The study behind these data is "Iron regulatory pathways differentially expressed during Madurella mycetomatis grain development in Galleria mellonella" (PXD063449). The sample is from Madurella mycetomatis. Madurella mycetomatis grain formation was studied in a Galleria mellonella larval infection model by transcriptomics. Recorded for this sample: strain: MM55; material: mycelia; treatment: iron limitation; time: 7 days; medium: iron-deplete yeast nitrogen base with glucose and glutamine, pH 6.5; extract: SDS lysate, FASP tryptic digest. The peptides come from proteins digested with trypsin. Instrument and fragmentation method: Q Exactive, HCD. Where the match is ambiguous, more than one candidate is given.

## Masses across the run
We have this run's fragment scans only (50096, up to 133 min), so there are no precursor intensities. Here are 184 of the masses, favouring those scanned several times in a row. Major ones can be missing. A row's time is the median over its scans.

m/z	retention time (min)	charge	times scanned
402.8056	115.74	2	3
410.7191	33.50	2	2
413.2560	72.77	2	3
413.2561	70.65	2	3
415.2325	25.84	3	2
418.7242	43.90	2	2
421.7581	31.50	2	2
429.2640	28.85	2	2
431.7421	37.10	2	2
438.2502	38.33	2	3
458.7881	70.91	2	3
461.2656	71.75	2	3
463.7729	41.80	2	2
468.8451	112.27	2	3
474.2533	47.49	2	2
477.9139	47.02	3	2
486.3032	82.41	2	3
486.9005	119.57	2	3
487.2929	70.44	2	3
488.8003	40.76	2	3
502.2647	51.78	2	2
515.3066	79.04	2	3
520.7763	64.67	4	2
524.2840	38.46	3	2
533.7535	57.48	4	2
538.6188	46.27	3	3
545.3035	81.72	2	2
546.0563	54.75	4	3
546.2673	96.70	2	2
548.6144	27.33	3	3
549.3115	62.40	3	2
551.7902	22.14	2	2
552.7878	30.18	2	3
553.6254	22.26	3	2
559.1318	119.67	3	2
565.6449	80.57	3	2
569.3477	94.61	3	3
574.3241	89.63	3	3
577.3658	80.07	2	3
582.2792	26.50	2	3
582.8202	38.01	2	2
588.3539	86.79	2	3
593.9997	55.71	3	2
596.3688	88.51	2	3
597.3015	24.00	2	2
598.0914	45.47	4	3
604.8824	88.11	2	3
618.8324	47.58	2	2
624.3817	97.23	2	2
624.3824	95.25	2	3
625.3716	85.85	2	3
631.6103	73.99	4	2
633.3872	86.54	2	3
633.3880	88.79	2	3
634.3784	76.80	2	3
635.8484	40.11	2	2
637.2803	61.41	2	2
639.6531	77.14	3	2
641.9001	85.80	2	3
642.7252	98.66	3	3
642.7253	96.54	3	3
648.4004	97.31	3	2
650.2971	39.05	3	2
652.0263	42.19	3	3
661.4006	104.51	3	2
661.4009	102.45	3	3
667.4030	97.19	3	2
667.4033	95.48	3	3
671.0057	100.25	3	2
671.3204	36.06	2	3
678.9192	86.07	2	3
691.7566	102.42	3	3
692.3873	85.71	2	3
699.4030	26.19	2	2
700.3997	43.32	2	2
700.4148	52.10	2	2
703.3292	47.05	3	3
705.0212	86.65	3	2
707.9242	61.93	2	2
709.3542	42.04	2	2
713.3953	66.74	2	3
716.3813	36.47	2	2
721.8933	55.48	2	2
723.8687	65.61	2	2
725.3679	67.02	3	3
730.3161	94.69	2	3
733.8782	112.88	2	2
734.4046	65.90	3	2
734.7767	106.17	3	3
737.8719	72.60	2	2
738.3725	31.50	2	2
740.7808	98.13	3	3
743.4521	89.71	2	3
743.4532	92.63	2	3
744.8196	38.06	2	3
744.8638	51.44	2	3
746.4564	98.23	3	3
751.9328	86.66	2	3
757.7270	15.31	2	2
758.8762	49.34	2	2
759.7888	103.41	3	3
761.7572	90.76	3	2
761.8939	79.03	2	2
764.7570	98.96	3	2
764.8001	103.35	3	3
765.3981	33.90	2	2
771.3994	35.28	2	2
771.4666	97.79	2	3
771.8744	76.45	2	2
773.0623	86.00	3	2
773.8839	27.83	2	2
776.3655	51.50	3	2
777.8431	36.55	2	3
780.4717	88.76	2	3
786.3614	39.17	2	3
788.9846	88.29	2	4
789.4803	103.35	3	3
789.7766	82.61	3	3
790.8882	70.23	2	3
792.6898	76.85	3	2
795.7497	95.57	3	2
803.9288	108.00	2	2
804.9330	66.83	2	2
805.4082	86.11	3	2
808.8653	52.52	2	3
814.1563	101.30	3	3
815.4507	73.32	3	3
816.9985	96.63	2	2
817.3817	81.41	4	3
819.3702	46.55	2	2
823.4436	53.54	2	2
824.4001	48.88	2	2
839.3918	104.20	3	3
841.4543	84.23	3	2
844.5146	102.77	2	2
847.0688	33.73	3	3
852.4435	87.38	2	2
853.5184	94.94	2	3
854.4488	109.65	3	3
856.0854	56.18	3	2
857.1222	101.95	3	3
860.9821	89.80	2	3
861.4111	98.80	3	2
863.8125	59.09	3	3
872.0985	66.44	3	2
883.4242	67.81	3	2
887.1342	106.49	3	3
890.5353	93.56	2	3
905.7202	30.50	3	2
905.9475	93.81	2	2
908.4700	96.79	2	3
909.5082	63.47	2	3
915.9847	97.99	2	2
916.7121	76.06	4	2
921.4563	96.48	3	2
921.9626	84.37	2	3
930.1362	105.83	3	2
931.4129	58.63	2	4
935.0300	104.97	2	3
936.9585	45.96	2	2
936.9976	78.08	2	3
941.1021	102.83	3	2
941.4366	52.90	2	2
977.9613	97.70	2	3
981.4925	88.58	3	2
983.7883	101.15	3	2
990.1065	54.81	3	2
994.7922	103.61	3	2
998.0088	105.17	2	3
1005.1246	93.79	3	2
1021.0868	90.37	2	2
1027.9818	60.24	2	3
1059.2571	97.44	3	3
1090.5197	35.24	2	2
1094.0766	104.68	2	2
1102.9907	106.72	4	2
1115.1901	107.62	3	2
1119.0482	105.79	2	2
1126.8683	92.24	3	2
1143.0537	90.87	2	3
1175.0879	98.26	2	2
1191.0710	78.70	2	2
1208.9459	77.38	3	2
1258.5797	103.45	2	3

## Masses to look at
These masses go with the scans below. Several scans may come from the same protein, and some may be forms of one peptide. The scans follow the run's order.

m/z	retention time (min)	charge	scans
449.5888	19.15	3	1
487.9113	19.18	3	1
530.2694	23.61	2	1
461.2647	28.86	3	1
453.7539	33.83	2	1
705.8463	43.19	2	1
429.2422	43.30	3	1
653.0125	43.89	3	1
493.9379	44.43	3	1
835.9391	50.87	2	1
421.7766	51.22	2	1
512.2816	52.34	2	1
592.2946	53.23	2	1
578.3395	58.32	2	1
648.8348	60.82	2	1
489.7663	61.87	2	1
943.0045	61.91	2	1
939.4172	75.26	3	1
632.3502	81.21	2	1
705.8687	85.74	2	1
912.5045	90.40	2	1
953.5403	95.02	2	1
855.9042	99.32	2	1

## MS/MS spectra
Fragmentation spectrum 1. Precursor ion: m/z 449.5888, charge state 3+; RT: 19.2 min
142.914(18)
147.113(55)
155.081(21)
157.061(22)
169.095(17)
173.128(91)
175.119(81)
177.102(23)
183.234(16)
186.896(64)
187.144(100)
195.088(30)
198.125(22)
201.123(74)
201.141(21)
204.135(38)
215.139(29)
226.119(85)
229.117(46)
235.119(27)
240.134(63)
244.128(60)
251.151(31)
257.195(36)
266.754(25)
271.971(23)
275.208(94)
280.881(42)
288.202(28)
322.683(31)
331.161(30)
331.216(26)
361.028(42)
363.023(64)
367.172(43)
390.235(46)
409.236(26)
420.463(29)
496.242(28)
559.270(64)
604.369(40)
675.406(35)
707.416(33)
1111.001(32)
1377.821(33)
Labelled peaks: 147.113 = y1 +K | 275.208 = y2 +K | 390.235 = y3 +D | 604.369 = y5 +TI | 675.406 = y6 +A | 229.117 = b2 +VE | 559.270 = b5 +KSD | 257.195 = y2-H2O | 201.123 = a2 | 331.161 = int(KSD)
Shortlist: {"VEKSDIATIDKK": 0.99}

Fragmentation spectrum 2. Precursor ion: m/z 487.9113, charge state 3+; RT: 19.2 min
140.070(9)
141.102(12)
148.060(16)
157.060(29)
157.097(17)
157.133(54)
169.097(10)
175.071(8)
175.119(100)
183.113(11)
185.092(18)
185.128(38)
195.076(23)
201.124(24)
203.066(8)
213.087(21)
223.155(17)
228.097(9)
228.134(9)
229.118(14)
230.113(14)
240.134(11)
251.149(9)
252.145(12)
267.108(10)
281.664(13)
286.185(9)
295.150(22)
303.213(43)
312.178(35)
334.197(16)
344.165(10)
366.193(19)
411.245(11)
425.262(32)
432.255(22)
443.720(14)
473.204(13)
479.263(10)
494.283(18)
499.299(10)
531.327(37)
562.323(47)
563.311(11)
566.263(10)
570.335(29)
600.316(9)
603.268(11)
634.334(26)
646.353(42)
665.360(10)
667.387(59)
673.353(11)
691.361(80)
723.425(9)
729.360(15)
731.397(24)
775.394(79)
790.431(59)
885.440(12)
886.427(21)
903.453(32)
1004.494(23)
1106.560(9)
Labelled peaks: 175.119 = y1 +R | 303.213 = y2 +K | 432.255 = y3 +E | 531.327 = y4 +V | 646.353 = y5 +D | 775.394 = y6 +E | 903.453 = y7 +Q | 1004.494 = y8 +T | 228.134 = b3 +AGV | 286.185 = y2-NH3 | 885.440 = y7-H2O | 886.427 = y7-NH3 | 443.720 = y7-NH3(2+)
Shortlist: {"AGVETTQEDVEKR": 0.99}
Looks chimeric with: ALVEHIHR, charge 2, m/z 487.78; its peaks: 185.128 = b2 | 312.178 = y2 | 425.262 = y3 | 562.323 = y4 | 691.361 = y5 | 790.431 = y6

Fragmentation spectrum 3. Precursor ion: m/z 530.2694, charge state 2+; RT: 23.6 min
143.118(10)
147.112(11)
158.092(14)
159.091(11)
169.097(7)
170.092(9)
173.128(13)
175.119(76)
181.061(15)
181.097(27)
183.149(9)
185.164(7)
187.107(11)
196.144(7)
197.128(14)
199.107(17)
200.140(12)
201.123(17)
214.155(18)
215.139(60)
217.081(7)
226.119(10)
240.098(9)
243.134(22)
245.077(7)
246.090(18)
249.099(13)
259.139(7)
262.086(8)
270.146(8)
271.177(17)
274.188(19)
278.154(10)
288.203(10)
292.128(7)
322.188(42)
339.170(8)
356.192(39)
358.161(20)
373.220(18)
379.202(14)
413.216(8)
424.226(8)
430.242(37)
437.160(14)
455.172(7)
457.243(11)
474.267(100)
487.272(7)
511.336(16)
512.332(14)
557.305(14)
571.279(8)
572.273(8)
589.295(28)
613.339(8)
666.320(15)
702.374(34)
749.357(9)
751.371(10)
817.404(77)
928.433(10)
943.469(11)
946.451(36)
Labelled peaks: 175.119 = y1 +R | 373.220 = y3 +PT | 474.267 = y4 +T | 589.295 = y5 +D | 702.374 = y6 +L | 817.404 = y7 +D | 946.451 = y8 +E | 243.134 = b2 +IE | 358.161 = b3 +D | 158.092 = y1-NH3 | 259.139 = y2-NH3 | 356.192 = y3-NH3 | 457.243 = y4-NH3 | 571.279 = y5-H2O | 572.273 = y5-NH3 | 928.433 = y8-H2O | 215.139 = a2 | 181.097 = int(TP-H2O) | 199.107 = int(TP) | 217.081 = int(DT) | 245.077 = int(ED)
Shortlist: {"IEDLDTPTR": 0.99}

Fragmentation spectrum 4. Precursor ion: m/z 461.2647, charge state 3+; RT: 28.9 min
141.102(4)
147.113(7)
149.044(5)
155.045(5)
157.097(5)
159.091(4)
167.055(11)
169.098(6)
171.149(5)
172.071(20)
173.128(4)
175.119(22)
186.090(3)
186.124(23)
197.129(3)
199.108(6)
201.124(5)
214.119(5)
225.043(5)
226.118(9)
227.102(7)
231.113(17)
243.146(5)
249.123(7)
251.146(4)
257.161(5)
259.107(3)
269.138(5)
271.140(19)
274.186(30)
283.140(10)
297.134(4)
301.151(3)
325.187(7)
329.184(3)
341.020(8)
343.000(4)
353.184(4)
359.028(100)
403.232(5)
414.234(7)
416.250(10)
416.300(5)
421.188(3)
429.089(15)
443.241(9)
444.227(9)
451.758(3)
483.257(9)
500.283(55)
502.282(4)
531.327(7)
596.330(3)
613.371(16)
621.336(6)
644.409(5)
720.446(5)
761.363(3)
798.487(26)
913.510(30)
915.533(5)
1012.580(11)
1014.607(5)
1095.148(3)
Labelled peaks: 175.119 = y1 +R | 274.186 = y2 +V | 403.232 = y3 +E | 500.283 = y4 +P | 613.371 = y5 +I | 798.487 = y7 +GK | 913.510 = y8 +D | 1012.580 = y9 +V | 157.097 = b2 +VG | 271.140 = b3 +N | 257.161 = y2-NH3 | 483.257 = y4-NH3 | 353.184 = b4-NH3 | 243.146 = a3 | 301.151 = int(DGK) | 414.234 = int(DGKI)
Shortlist: {"VGNVVDGKIPEVR": 0.99}

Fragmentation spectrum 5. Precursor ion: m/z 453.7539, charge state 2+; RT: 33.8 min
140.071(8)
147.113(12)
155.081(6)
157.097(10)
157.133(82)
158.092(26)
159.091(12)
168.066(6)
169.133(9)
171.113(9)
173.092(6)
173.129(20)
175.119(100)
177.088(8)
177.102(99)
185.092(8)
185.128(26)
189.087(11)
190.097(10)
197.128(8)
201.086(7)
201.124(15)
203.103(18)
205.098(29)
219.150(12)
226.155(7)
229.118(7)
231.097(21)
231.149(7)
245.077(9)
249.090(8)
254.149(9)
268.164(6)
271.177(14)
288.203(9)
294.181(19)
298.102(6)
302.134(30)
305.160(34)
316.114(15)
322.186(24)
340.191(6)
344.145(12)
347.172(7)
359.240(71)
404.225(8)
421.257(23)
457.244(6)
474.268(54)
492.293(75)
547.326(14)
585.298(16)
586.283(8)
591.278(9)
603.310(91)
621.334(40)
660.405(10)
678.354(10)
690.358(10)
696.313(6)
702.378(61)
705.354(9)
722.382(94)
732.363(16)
Labelled peaks: 175.119 = y1 +R | 322.186 = y2 +F | 421.257 = y3 +V | 492.293 = y4 +A | 621.334 = y5 +E | 722.382 = y6 +T | 185.128 = b2 +AL | 158.092 = y1-NH3 | 305.160 = y2-NH3 | 404.225 = y3-NH3 | 705.354 = y6-NH3 | 268.164 = b3-H2O | 157.133 = a2 | 302.134 = int(TEA)
Shortlist: {"ALTEAVFR": 0.99}

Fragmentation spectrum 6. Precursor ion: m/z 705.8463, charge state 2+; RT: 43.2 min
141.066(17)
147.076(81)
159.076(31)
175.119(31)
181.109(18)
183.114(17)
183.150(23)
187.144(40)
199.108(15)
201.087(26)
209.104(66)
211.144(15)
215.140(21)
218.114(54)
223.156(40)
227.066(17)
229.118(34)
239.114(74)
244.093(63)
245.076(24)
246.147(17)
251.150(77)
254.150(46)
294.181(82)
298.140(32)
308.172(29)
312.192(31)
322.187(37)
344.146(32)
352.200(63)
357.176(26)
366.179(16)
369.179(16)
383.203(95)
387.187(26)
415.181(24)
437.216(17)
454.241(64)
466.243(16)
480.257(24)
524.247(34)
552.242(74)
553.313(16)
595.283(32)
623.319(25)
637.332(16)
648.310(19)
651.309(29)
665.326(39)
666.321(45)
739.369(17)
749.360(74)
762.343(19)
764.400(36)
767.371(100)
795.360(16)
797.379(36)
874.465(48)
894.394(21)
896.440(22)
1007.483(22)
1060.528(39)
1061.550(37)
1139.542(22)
Labelled peaks: 246.147 = y2 +IN | 383.203 = y3 +H | 454.241 = y4 +A | 553.313 = y5 +V | 797.379 = y7 +DE | 896.440 = y8 +V | 1139.542 = y10 +DQ | 159.076 = b2 +GT | 387.187 = b4 +ID | 229.118 = y2-NH3 | 366.179 = y3-NH3 | 437.216 = y4-NH3 | 665.326 = y6-NH3 | 1007.483 = y9-NH3 | 141.066 = b2-H2O | 254.150 = b3-H2O | 369.179 = b4-H2O | 308.172 = int(VAH) | 322.187 = int(AHI) | 344.146 = int(VDE) | 357.176 = int(IDQ) | 415.181 = int(DEVA)
Shortlist: {"GTIDQVDEVAHIN": 0.99}

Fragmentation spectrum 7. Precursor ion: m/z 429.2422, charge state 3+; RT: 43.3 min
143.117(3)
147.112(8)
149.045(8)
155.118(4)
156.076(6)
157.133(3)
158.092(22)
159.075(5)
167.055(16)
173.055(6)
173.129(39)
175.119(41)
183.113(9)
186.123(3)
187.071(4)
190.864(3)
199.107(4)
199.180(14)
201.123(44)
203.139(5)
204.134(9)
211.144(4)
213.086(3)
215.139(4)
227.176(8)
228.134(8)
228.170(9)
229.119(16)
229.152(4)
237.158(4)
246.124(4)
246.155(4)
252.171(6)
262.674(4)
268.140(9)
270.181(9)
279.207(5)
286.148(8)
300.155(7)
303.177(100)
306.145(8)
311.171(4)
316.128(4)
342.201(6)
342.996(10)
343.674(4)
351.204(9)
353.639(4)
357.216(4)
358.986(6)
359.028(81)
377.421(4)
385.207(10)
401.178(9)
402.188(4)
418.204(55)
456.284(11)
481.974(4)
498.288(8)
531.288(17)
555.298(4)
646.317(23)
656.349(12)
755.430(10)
Labelled peaks: 175.119 = y1 +R | 246.155 = y2 +A | 303.177 = y3 +G | 418.204 = y4 +D | 531.288 = y5 +L | 646.317 = y6 +D | 228.170 = b2 +VK | 456.284 = b4 +LD | 755.430 = b7 +LAD | 158.092 = y1-NH3 | 286.148 = y3-NH3 | 401.178 = y4-NH3 | 211.144 = b2-NH3 | 159.075 = int(AD-CO) | 173.055 = int(DG) | 187.071 = int(AD) | 201.123 = int(LD-CO) | 229.119 = int(LD) | 300.155 = int(DLA) | 342.201 = int(LDL)
Shortlist: {"VKLDLADLDGAR": 0.99}

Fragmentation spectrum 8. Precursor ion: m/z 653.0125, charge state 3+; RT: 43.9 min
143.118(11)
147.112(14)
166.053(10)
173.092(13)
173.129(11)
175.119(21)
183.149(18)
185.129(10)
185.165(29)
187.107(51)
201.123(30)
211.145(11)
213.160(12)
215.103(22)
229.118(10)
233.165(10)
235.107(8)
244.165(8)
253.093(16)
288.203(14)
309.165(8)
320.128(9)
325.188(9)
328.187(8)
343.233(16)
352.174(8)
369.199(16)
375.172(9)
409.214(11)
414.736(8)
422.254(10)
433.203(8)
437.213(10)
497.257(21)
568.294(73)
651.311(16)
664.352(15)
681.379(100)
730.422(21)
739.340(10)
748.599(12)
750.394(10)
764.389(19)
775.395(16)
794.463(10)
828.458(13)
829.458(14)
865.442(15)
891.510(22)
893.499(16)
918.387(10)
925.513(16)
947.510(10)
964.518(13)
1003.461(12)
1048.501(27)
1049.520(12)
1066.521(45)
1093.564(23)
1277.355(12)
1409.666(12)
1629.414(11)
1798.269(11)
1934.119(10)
Labelled peaks: 175.119 = y1 +R | 369.199 = y3 +HG | 497.257 = y4 +Q | 568.294 = y5 +A | 681.379 = y6 +L | 794.463 = y7 +L | 891.510 = y8 +P | 215.103 = b2 +DV | 328.187 = b3 +L | 651.311 = b6 +ADH | 764.389 = b7 +I | 865.442 = b8 +T | 1066.521 = b10 +SN | 352.174 = y3-NH3 | 664.352 = y6-NH3 | 1048.501 = b10-H2O | 187.107 = a2 | 183.149 = int(PL-CO) | 185.129 = int(LA) | 185.165 = int(VL-CO) | 211.145 = int(PL) | 213.160 = int(VL) | 253.093 = int(DH) | 325.188 = int(NPL) | 437.213 = int(LADH)
Shortlist: {"DVLADHITSNPLLAQHGR": 0.99}

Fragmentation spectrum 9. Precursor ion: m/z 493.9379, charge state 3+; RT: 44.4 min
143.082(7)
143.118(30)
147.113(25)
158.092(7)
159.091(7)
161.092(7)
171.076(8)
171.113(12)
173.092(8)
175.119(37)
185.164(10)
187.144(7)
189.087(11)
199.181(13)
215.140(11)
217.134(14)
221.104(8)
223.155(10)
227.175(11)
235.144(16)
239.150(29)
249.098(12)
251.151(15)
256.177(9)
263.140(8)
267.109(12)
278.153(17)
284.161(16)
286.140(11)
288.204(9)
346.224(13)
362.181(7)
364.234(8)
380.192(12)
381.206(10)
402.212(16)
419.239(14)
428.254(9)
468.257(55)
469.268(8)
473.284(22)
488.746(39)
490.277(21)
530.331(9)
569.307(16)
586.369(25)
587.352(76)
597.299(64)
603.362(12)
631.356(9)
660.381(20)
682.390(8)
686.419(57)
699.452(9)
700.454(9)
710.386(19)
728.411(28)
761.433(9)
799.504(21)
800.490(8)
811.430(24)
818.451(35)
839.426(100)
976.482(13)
Labelled peaks: 147.113 = y1 +K | 278.153 = y2 +M | 256.177 = b2 +VR | 468.257 = b4 +PD | 597.299 = b5 +E | 710.386 = b6 +I | 839.426 = b7 +E | 976.482 = b8 +H | 488.746 = b8(2+) | 239.150 = b2-NH3 | 569.307 = a5 | 682.390 = a6 | 811.430 = a7 | 362.181 = int(IEH-H2O) | 364.234 = int(HLI) | 380.192 = int(IEH)
Shortlist: {"VRPDEIEHLIMK": 0.99}

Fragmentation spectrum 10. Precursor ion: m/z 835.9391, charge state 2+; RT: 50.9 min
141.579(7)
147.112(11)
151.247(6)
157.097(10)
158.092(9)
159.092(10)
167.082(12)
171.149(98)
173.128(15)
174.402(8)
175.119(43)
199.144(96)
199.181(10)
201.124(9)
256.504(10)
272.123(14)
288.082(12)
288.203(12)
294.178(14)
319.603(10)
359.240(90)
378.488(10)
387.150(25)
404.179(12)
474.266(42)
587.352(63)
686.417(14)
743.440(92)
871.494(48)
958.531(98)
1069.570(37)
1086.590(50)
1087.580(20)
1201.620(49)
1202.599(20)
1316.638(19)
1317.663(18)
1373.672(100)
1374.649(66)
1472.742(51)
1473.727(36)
Labelled peaks: 175.119 = y1 +R | 288.203 = y2 +L | 359.240 = y3 +A | 474.266 = y4 +D | 587.352 = y5 +I | 686.417 = y6 +V | 743.440 = y7 +G | 871.494 = y8 +Q | 958.531 = y9 +S | 1086.590 = y10 +Q | 1201.620 = y11 +D | 1316.638 = y12 +D | 1373.672 = y13 +G | 1472.742 = y14 +V | 199.144 = b2 +VV | 158.092 = y1-NH3 | 1069.570 = y10-NH3 | 171.149 = a2 | 157.097 = int(VG) | 272.123 = int(VGD) | 288.082 = int(GDD) | 387.150 = int(VGDD)
Shortlist: {"VVVGDDQSQGVIDALR": 0.99}

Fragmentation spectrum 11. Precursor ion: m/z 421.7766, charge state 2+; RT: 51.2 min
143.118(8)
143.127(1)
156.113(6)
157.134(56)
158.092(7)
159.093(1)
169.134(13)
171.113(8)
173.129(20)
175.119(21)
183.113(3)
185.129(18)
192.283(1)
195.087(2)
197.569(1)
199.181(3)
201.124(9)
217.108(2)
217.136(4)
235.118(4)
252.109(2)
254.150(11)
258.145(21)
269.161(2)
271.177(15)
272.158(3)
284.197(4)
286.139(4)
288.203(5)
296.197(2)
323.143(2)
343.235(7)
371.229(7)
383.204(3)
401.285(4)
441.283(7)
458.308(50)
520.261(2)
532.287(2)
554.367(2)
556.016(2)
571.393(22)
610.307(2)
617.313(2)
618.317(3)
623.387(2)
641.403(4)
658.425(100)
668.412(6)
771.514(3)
Labelled peaks: 175.119 = y1 +R | 288.203 = y2 +L | 401.285 = y3 +L | 458.308 = y4 +G | 571.393 = y5 +L | 658.425 = y6 +S | 771.514 = y7 +L | 185.129 = b2 +AL | 272.158 = b3 +S | 158.092 = y1-NH3 | 271.177 = y2-NH3 | 441.283 = y4-NH3 | 554.367 = y5-NH3 | 641.403 = y6-NH3 | 254.150 = b3-H2O | 157.134 = a2 | 143.118 = int(LG-CO) | 171.113 = int(LG) | 173.129 = int(LS-CO) | 183.113 = int(LS-H2O) | 201.124 = int(LS) | 258.145 = int(SLG) | 284.197 = int(LGL) | 371.229 = int(LSLG)
Shortlist: {"ALSLGLLR": 0.99}

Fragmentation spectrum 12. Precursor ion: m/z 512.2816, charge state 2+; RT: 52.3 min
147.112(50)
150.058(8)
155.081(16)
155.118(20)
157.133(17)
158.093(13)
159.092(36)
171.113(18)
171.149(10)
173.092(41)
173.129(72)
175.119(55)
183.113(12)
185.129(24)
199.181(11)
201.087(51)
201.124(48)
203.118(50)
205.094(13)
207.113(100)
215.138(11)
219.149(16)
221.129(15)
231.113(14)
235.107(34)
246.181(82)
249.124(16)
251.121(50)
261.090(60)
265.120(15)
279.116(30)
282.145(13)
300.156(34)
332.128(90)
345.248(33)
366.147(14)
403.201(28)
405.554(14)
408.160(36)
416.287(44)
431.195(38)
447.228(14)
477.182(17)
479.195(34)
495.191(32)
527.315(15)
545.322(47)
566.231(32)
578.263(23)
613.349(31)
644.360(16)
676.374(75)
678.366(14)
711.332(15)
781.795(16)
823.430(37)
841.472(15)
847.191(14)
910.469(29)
Labelled peaks: 147.112 = y1 +K | 246.181 = y2 +V | 345.248 = y3 +V | 416.287 = y4 +A | 545.322 = y5 +E | 676.374 = y6 +M | 823.430 = y7 +F | 910.469 = y8 +S | 201.124 = b2 +LS | 527.315 = y5-H2O | 447.228 = y8-NH3(2+) | 183.113 = b2-H2O | 173.129 = a2 | 282.145 = int(EAV-H2O) | 300.156 = int(EAV) | 332.128 = int(MEA) | 366.147 = int(SFM) | 408.160 = int(FME) | 431.195 = int(MEAV) | 479.195 = int(FMEA) | 495.191 = int(SFME)
Shortlist: {"LSFMEAVVK": 0.99}

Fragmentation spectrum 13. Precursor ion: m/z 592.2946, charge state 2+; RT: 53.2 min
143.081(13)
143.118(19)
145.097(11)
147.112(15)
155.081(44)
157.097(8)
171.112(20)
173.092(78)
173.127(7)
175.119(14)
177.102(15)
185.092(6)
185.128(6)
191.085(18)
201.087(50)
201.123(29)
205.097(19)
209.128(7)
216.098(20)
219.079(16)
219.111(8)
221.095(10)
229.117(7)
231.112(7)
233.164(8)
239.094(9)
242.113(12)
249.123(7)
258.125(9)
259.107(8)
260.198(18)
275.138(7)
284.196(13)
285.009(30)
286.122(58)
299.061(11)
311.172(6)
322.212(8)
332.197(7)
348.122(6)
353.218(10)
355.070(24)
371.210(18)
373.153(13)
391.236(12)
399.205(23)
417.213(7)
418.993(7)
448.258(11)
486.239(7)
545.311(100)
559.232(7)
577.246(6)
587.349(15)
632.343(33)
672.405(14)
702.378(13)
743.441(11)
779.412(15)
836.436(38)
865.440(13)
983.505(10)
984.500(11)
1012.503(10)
Labelled peaks: 147.112 = y1 +K | 260.198 = y2 +I | 391.236 = y3 +M | 448.258 = y4 +G | 545.311 = y5 +P | 632.343 = y6 +S | 779.412 = y7 +F | 836.436 = y8 +G | 983.505 = y9 +F | 201.087 = b2 +AE | 173.092 = a2 | 242.113 = int(SPG) | 286.122 = int(PGM) | 373.153 = int(SPGM) | 399.205 = int(PGMI) | 984.500 = y9 iso1
Shortlist: {"AEFGFSPGMIK": 0.99}

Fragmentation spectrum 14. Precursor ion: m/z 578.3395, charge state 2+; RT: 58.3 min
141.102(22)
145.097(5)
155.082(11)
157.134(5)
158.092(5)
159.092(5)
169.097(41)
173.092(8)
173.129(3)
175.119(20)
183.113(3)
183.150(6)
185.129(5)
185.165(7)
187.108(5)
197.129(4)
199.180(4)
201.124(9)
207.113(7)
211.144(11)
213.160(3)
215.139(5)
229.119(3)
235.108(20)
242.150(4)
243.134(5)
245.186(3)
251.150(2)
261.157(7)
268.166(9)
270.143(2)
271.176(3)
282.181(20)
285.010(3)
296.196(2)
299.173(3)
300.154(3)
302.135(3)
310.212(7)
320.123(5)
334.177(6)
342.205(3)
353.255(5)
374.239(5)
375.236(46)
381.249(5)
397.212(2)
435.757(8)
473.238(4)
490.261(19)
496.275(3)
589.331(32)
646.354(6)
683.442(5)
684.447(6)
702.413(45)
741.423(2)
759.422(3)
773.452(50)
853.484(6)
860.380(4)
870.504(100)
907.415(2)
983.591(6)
Labelled peaks: 175.119 = y1 +R | 375.236 = y3 +SL | 490.261 = y4 +D | 589.331 = y5 +V | 702.413 = y6 +L | 773.452 = y7 +A | 870.504 = y8 +P | 435.757 = y8(2+) | 983.591 = y9 +L | 173.092 = b2 +AT | 158.092 = y1-NH3 | 271.176 = y2-NH3 | 473.238 = y4-NH3 | 853.484 = y8-NH3 | 155.082 = b2-H2O | 268.166 = b3-H2O | 145.097 = a2 | 141.102 = int(PA-CO) | 157.134 = int(AL-CO) | 169.097 = int(PA) | 173.129 = int(SL-CO) | 183.113 = int(SL-H2O) | 183.150 = int(LP-CO) | 185.129 = int(AL) | 185.165 = int(LV-CO) | 197.129 = int(TL-H2O) | 201.124 = int(SL) | 211.144 = int(LP) | 213.160 = int(LV) | 215.139 = int(TL) | 282.181 = int(LPA) | 302.135 = int(VDS) | 381.249 = int(PALV) | 496.275 = int(PALVD)
Shortlist: {"ATLPALVDSLR": 0.99}
Looks chimeric with: GALEVPLVIGGK, charge 2, m/z 576.85; its peaks: 242.150 = b3 | 261.157 = y3 | 374.239 = y4 | 683.442 = y7

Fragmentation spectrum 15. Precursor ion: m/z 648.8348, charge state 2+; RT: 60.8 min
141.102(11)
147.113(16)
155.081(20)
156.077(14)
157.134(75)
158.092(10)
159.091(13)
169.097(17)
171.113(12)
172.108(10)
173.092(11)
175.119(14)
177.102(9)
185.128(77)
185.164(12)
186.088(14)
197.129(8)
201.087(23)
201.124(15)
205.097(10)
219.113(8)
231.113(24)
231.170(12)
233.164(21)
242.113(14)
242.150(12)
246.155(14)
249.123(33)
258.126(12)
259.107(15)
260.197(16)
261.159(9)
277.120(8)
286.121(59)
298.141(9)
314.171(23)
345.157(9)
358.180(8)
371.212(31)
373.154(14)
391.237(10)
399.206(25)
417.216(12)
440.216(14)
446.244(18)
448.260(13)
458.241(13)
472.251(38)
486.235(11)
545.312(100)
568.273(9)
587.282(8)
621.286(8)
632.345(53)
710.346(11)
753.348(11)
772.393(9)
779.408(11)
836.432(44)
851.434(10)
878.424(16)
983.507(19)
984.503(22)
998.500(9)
Against scan 13, the neutral mass is about 113.08 Da heavier. The peaks in common include that scan's y2, y3, y4, y5, y6, y7, y8 and y9. Moved by the same mass: scan 13's b2 to 314.171 (b3 here).
Labelled peaks: 147.113 = y1 +K | 260.197 = y2 +I | 391.237 = y3 +M | 448.260 = y4 +G | 545.312 = y5 +P | 632.345 = y6 +S | 779.408 = y7 +F | 836.432 = y8 +G | 983.507 = y9 +F | 185.128 = b2 +LA | 314.171 = b3 +E | 157.134 = a2 | 242.113 = int(SPG) | 286.121 = int(PGM) | 373.154 = int(SPGM) | 399.206 = int(PGMI) | 984.503 = y9 iso1
Shortlist: {"LAEFGFSPGMIK": 0.99}

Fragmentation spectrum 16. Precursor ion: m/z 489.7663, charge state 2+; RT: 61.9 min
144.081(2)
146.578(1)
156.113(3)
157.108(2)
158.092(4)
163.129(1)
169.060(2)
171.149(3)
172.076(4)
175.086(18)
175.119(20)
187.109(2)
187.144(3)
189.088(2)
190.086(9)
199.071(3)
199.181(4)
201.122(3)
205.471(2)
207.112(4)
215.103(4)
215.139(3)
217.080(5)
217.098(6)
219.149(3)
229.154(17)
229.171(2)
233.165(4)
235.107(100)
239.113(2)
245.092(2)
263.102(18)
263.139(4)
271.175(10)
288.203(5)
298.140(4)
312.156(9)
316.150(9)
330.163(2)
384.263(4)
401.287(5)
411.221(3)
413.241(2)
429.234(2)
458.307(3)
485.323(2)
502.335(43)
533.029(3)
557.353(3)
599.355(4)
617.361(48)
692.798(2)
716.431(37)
Labelled peaks: 175.119 = y1 +R | 288.203 = y2 +I | 401.287 = y3 +L | 502.335 = y4 +T | 617.361 = y5 +D | 716.431 = y6 +V | 263.102 = b2 +DF | 157.108 = y1-H2O | 158.092 = y1-NH3 | 271.175 = y2-NH3 | 384.263 = y3-NH3 | 599.355 = y5-H2O | 245.092 = b2-H2O | 235.107 = a2 | 187.109 = int(VD-CO) | 187.144 = int(TL-CO) | 189.088 = int(DT-CO) | 199.071 = int(DT-H2O) | 215.103 = int(VD) | 215.139 = int(TL) | 217.080 = int(DT) | 298.140 = int(VDT-H2O) | 316.150 = int(VDT) | 429.234 = int(VDTL)
Shortlist: {"DFVDTLIR": 0.99}

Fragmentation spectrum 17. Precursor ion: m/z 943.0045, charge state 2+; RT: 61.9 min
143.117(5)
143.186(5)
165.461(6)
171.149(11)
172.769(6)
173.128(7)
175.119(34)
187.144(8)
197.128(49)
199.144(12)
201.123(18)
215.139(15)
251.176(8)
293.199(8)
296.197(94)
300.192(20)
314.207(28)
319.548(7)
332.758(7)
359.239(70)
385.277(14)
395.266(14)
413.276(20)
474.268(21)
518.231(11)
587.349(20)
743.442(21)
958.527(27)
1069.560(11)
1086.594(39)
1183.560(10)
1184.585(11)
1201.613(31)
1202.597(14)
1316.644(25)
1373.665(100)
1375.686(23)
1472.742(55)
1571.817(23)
Compared with scan 10, this peptide measures about 214.13 Da heavier. The peaks in common include that scan's y5, y7, y9, y10, y11, y12, y13 and y14. Shifted by that mass: that scan's b2 to 413.276 (b4 here).
Labelled peaks: 175.119 = y1 +R | 359.239 = y3 +AL | 474.268 = y4 +D | 587.349 = y5 +I | 743.442 = y7 +GV | 958.527 = y9 +SQ | 1086.594 = y10 +Q | 1201.613 = y11 +D | 1316.644 = y12 +D | 1373.665 = y13 +G | 1472.742 = y14 +V | 1571.817 = y15 +V | 215.139 = b2 +IT | 314.207 = b3 +V | 413.276 = b4 +V | 1069.560 = y10-NH3 | 1184.585 = y11-NH3 | 197.128 = b2-H2O | 296.197 = b3-H2O | 395.266 = b4-H2O | 187.144 = a2 | 171.149 = int(VV-CO) | 173.128 = int(TV-CO) | 199.144 = int(VV) | 201.123 = int(TV) | 300.192 = int(TVV)
Shortlist: {"ITVVVGDDQSQGVIDALR": 0.99}

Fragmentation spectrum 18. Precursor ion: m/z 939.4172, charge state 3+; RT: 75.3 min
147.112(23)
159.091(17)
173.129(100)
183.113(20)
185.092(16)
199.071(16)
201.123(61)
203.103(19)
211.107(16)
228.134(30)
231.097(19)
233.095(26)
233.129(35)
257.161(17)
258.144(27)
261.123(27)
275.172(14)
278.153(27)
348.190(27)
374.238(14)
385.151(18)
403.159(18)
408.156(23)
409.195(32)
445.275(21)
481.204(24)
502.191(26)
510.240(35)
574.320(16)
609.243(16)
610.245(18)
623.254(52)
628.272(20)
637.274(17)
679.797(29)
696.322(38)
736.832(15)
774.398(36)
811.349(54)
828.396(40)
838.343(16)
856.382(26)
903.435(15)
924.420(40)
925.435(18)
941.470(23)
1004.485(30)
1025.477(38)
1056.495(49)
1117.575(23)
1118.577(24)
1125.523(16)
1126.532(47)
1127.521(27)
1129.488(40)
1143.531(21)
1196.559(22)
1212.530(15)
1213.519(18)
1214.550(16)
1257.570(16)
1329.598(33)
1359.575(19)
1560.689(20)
Labelled peaks: 147.112 = y1 +K | 278.153 = y2 +M | 409.195 = y3 +M | 510.240 = y4 +T | 696.322 = y5 +W | 811.349 = y6 +D | 924.420 = y7 +I | 1025.477 = y8 +T | 1126.532 = y9 +T | 1257.570 = y10 +M | 201.123 = b2 +TV | 348.190 = b3 +F | 828.396 = b7 | 941.470 = b8 +L | 1056.495 = b9 +D | 1143.531 = b10 +S | 1214.550 = b11 +A | 1329.598 = b12 +D | 261.123 = y2-NH3 | 183.113 = b2-H2O | 1125.523 = b10-H2O | 1196.559 = b11-H2O | 173.129 = a2 | 185.092 = int(TT-H2O) | 203.103 = int(TT) | 231.097 = int(TE) | 233.095 = int(MT) | 385.151 = int(DWT-H2O) | 403.159 = int(DWT) | 481.204 = int(VEHD) | 159.091 = imm(W)
Shortlist: {"TVFVEHDLDSADTEMTTIDWTMMK": 0.99}

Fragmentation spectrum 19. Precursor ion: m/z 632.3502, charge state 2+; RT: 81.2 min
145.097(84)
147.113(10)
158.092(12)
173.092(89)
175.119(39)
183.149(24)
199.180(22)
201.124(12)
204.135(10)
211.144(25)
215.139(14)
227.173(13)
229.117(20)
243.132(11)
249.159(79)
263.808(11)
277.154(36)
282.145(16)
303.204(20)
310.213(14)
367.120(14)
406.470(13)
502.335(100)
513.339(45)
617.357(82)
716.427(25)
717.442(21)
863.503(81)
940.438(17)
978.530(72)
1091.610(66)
Compared with scan 16, this peptide measures about 285.17 Da heavier. Shared peaks include scan 16's y1, y4, y5 and y6.
Labelled peaks: 175.119 = y1 +R | 502.335 = y4 +TLI | 617.357 = y5 +D | 716.427 = y6 +V | 863.503 = y7 +F | 978.530 = y8 +D | 1091.610 = y9 +L | 173.092 = b2 +TA | 158.092 = y1-NH3 | 145.097 = a2 | 199.180 = int(LI-CO) | 201.124 = int(LD-CO) | 215.139 = int(TL) | 227.173 = int(LI) | 229.117 = int(LD)
Shortlist: {"TALDFVDTLIR": 0.99}

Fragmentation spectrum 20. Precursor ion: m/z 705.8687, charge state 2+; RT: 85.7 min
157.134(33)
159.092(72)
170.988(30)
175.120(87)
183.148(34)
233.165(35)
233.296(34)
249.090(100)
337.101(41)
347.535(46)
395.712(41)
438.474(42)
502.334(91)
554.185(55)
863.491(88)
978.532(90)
Relative to scan 19, this peptide measures about 147.04 Da heavier. Shared peaks include that scan's y1, y4, y7 and y8.
Labelled peaks: 175.120 = y1 +R | 502.334 = y4 +TLI | 863.491 = y7 +FVD | 978.532 = y8 +D | 249.090 = b2 +M(ox)T
Shortlist: {"M(ox)TALDFVDTLIR": 0.90}

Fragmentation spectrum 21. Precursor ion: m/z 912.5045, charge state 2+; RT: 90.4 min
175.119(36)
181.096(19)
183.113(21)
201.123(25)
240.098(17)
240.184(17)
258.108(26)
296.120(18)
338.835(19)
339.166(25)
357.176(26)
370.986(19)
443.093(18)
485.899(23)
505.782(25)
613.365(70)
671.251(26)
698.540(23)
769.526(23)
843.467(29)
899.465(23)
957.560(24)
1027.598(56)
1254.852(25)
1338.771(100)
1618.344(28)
Labelled peaks: 175.119 = y1 +R | 613.365 = y5 | 843.467 = y7 +MV | 1027.598 = y9 +AL | 1338.771 = y12 +PTL | 357.176 = b3 +EVQ | 505.782 = y9-NH3(2+) | 339.166 = b3-H2O | 201.123 = a2 | 240.098 = int(QE-H2O) | 258.108 = int(QE)
Shortlist: {"EVQEPTLALMVPLLDR": 0.85}

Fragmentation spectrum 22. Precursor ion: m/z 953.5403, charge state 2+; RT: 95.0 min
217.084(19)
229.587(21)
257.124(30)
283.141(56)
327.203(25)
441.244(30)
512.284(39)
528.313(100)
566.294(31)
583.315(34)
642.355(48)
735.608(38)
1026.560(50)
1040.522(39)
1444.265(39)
Labelled peaks: 528.313 = y5 | 642.355 = y6 +N | 1026.560 = y10 | 257.124 = b3 +NAA | 441.244 = b5 +IA | 512.284 = b6 +A | 583.315 = b7 +A | 566.294 = b7-NH3 | 283.141 = int(PNA) | 327.203 = int(AAIA)
Shortlist: {"NAAIAAALAIAEAINPNAVK": 0.90}

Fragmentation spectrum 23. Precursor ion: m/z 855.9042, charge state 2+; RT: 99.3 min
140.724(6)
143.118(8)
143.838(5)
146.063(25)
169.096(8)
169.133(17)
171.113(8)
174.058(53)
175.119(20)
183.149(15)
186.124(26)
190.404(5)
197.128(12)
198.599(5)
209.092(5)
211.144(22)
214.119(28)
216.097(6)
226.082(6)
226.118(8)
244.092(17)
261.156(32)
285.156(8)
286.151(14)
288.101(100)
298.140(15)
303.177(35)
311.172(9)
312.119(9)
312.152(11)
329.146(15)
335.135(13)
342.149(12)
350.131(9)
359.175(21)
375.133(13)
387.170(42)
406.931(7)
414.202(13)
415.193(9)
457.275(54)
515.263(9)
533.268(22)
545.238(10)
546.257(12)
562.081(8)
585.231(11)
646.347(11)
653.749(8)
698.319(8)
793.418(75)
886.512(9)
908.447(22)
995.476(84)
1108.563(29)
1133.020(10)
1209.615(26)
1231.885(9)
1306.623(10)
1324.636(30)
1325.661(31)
Labelled peaks: 175.119 = y1 +R | 303.177 = y2 +Q | 533.268 = y4 +TE | 646.347 = y5 +L | 793.418 = y6 +F | 908.447 = y7 +D | 995.476 = y8 +S | 1108.563 = y9 +I | 1209.615 = y10 +T | 1324.636 = y11 +D | 174.058 = b1 +(ac)-M | 288.101 = b2 +N | 387.170 = b3 +V | 286.151 = y2-NH3 | 415.193 = y3-NH3 | 1306.623 = y11-H2O | 585.231 = b5-H2O | 698.319 = b6-H2O | 146.063 = a1 | 359.175 = a3 | 186.124 = int(NV-CO) | 214.119 = int(NV) | 329.146 = int(NVD)
Shortlist: {"(ac)-MNVDTISDFLTEQR": 0.99}

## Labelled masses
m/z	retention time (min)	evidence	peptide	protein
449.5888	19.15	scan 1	VEKSDIATIDKK	Autophagy-related protein (A0A175WBS6)
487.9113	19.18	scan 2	AGVETTQEDVEKR	Elongation factor 3 (A0A175VSP3)
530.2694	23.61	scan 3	IEDLDTPTR	Elongation factor 3 (A0A175VSP3)
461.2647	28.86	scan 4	VGNVVDGKIPEVR	Elongation factor 3 (A0A175VSP3)
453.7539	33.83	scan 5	ALTEAVFR	PCI domain-containing protein (A0A175W5Q3)
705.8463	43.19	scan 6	GTIDQVDEVAHIN	PCI domain-containing protein (A0A175W5Q3)
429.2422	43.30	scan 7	VKLDLADLDGAR	PCI domain-containing protein (A0A175W5Q3)
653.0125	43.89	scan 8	DVLADHITSNPLLAQHGR	PCI domain-containing protein (A0A175W5Q3)
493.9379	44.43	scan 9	VRPDEIEHLIMK	PCI domain-containing protein (A0A175W5Q3)
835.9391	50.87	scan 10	VVVGDDQSQGVIDALR	Elongation factor 3 (A0A175VSP3)
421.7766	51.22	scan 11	ALSLGLLR	PCI domain-containing protein (A0A175W5Q3)
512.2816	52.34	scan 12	LSFMEAVVK	PCI domain-containing protein (A0A175W5Q3)
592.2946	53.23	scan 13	AEFGFSPGMIK	Elongation factor 3 (A0A175VSP3)
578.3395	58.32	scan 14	ATLPALVDSLR	Elongation factor 3 (A0A175VSP3)
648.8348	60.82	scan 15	LAEFGFSPGMIK	Elongation factor 3 (A0A175VSP3)
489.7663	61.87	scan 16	DFVDTLIR	Elongation factor 3 (A0A175VSP3)
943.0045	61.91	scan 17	ITVVVGDDQSQGVIDALR	Elongation factor 3 (A0A175VSP3)
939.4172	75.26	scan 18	TVFVEHDLDSADTEMTTIDWTMMK	Elongation factor 3 (A0A175VSP3)
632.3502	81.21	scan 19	TALDFVDTLIR	Elongation factor 3 (A0A175VSP3)
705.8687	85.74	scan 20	M(ox)TALDFVDTLIR	Elongation factor 3 (A0A175VSP3)
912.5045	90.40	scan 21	EVQEPTLALMVPLLDR	Elongation factor 3 (A0A175VSP3)
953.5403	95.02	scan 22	NAAIAAALAIAEAINPNAVK	Elongation factor 3 (A0A175VSP3)
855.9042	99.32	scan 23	(ac)-MNVDTISDFLTEQR	PCI domain-containing protein (A0A175W5Q3)

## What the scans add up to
- Scans 2, 3, 4, 10, 13, 14, 15, 16, 17, 18, 19, 20, 21 and 22: 14 peptides of Elongation factor 3 (MMYC01_209947, A0A175VSP3). These scans cover residues 47-55, 117-147, 156-167, 247-262, 329-341, 401-418, 502-525 and 529-553 of its 1058 residues.
- Scans 5, 6, 7, 8, 9, 11, 12 and 23: 8 peptides of PCI domain-containing protein (MMYC01_203993, A0A175W5Q3). These scans cover residues 1-14, 95-103, 124-135, 254-271, 281-288 and 307-339 of its 382 residues.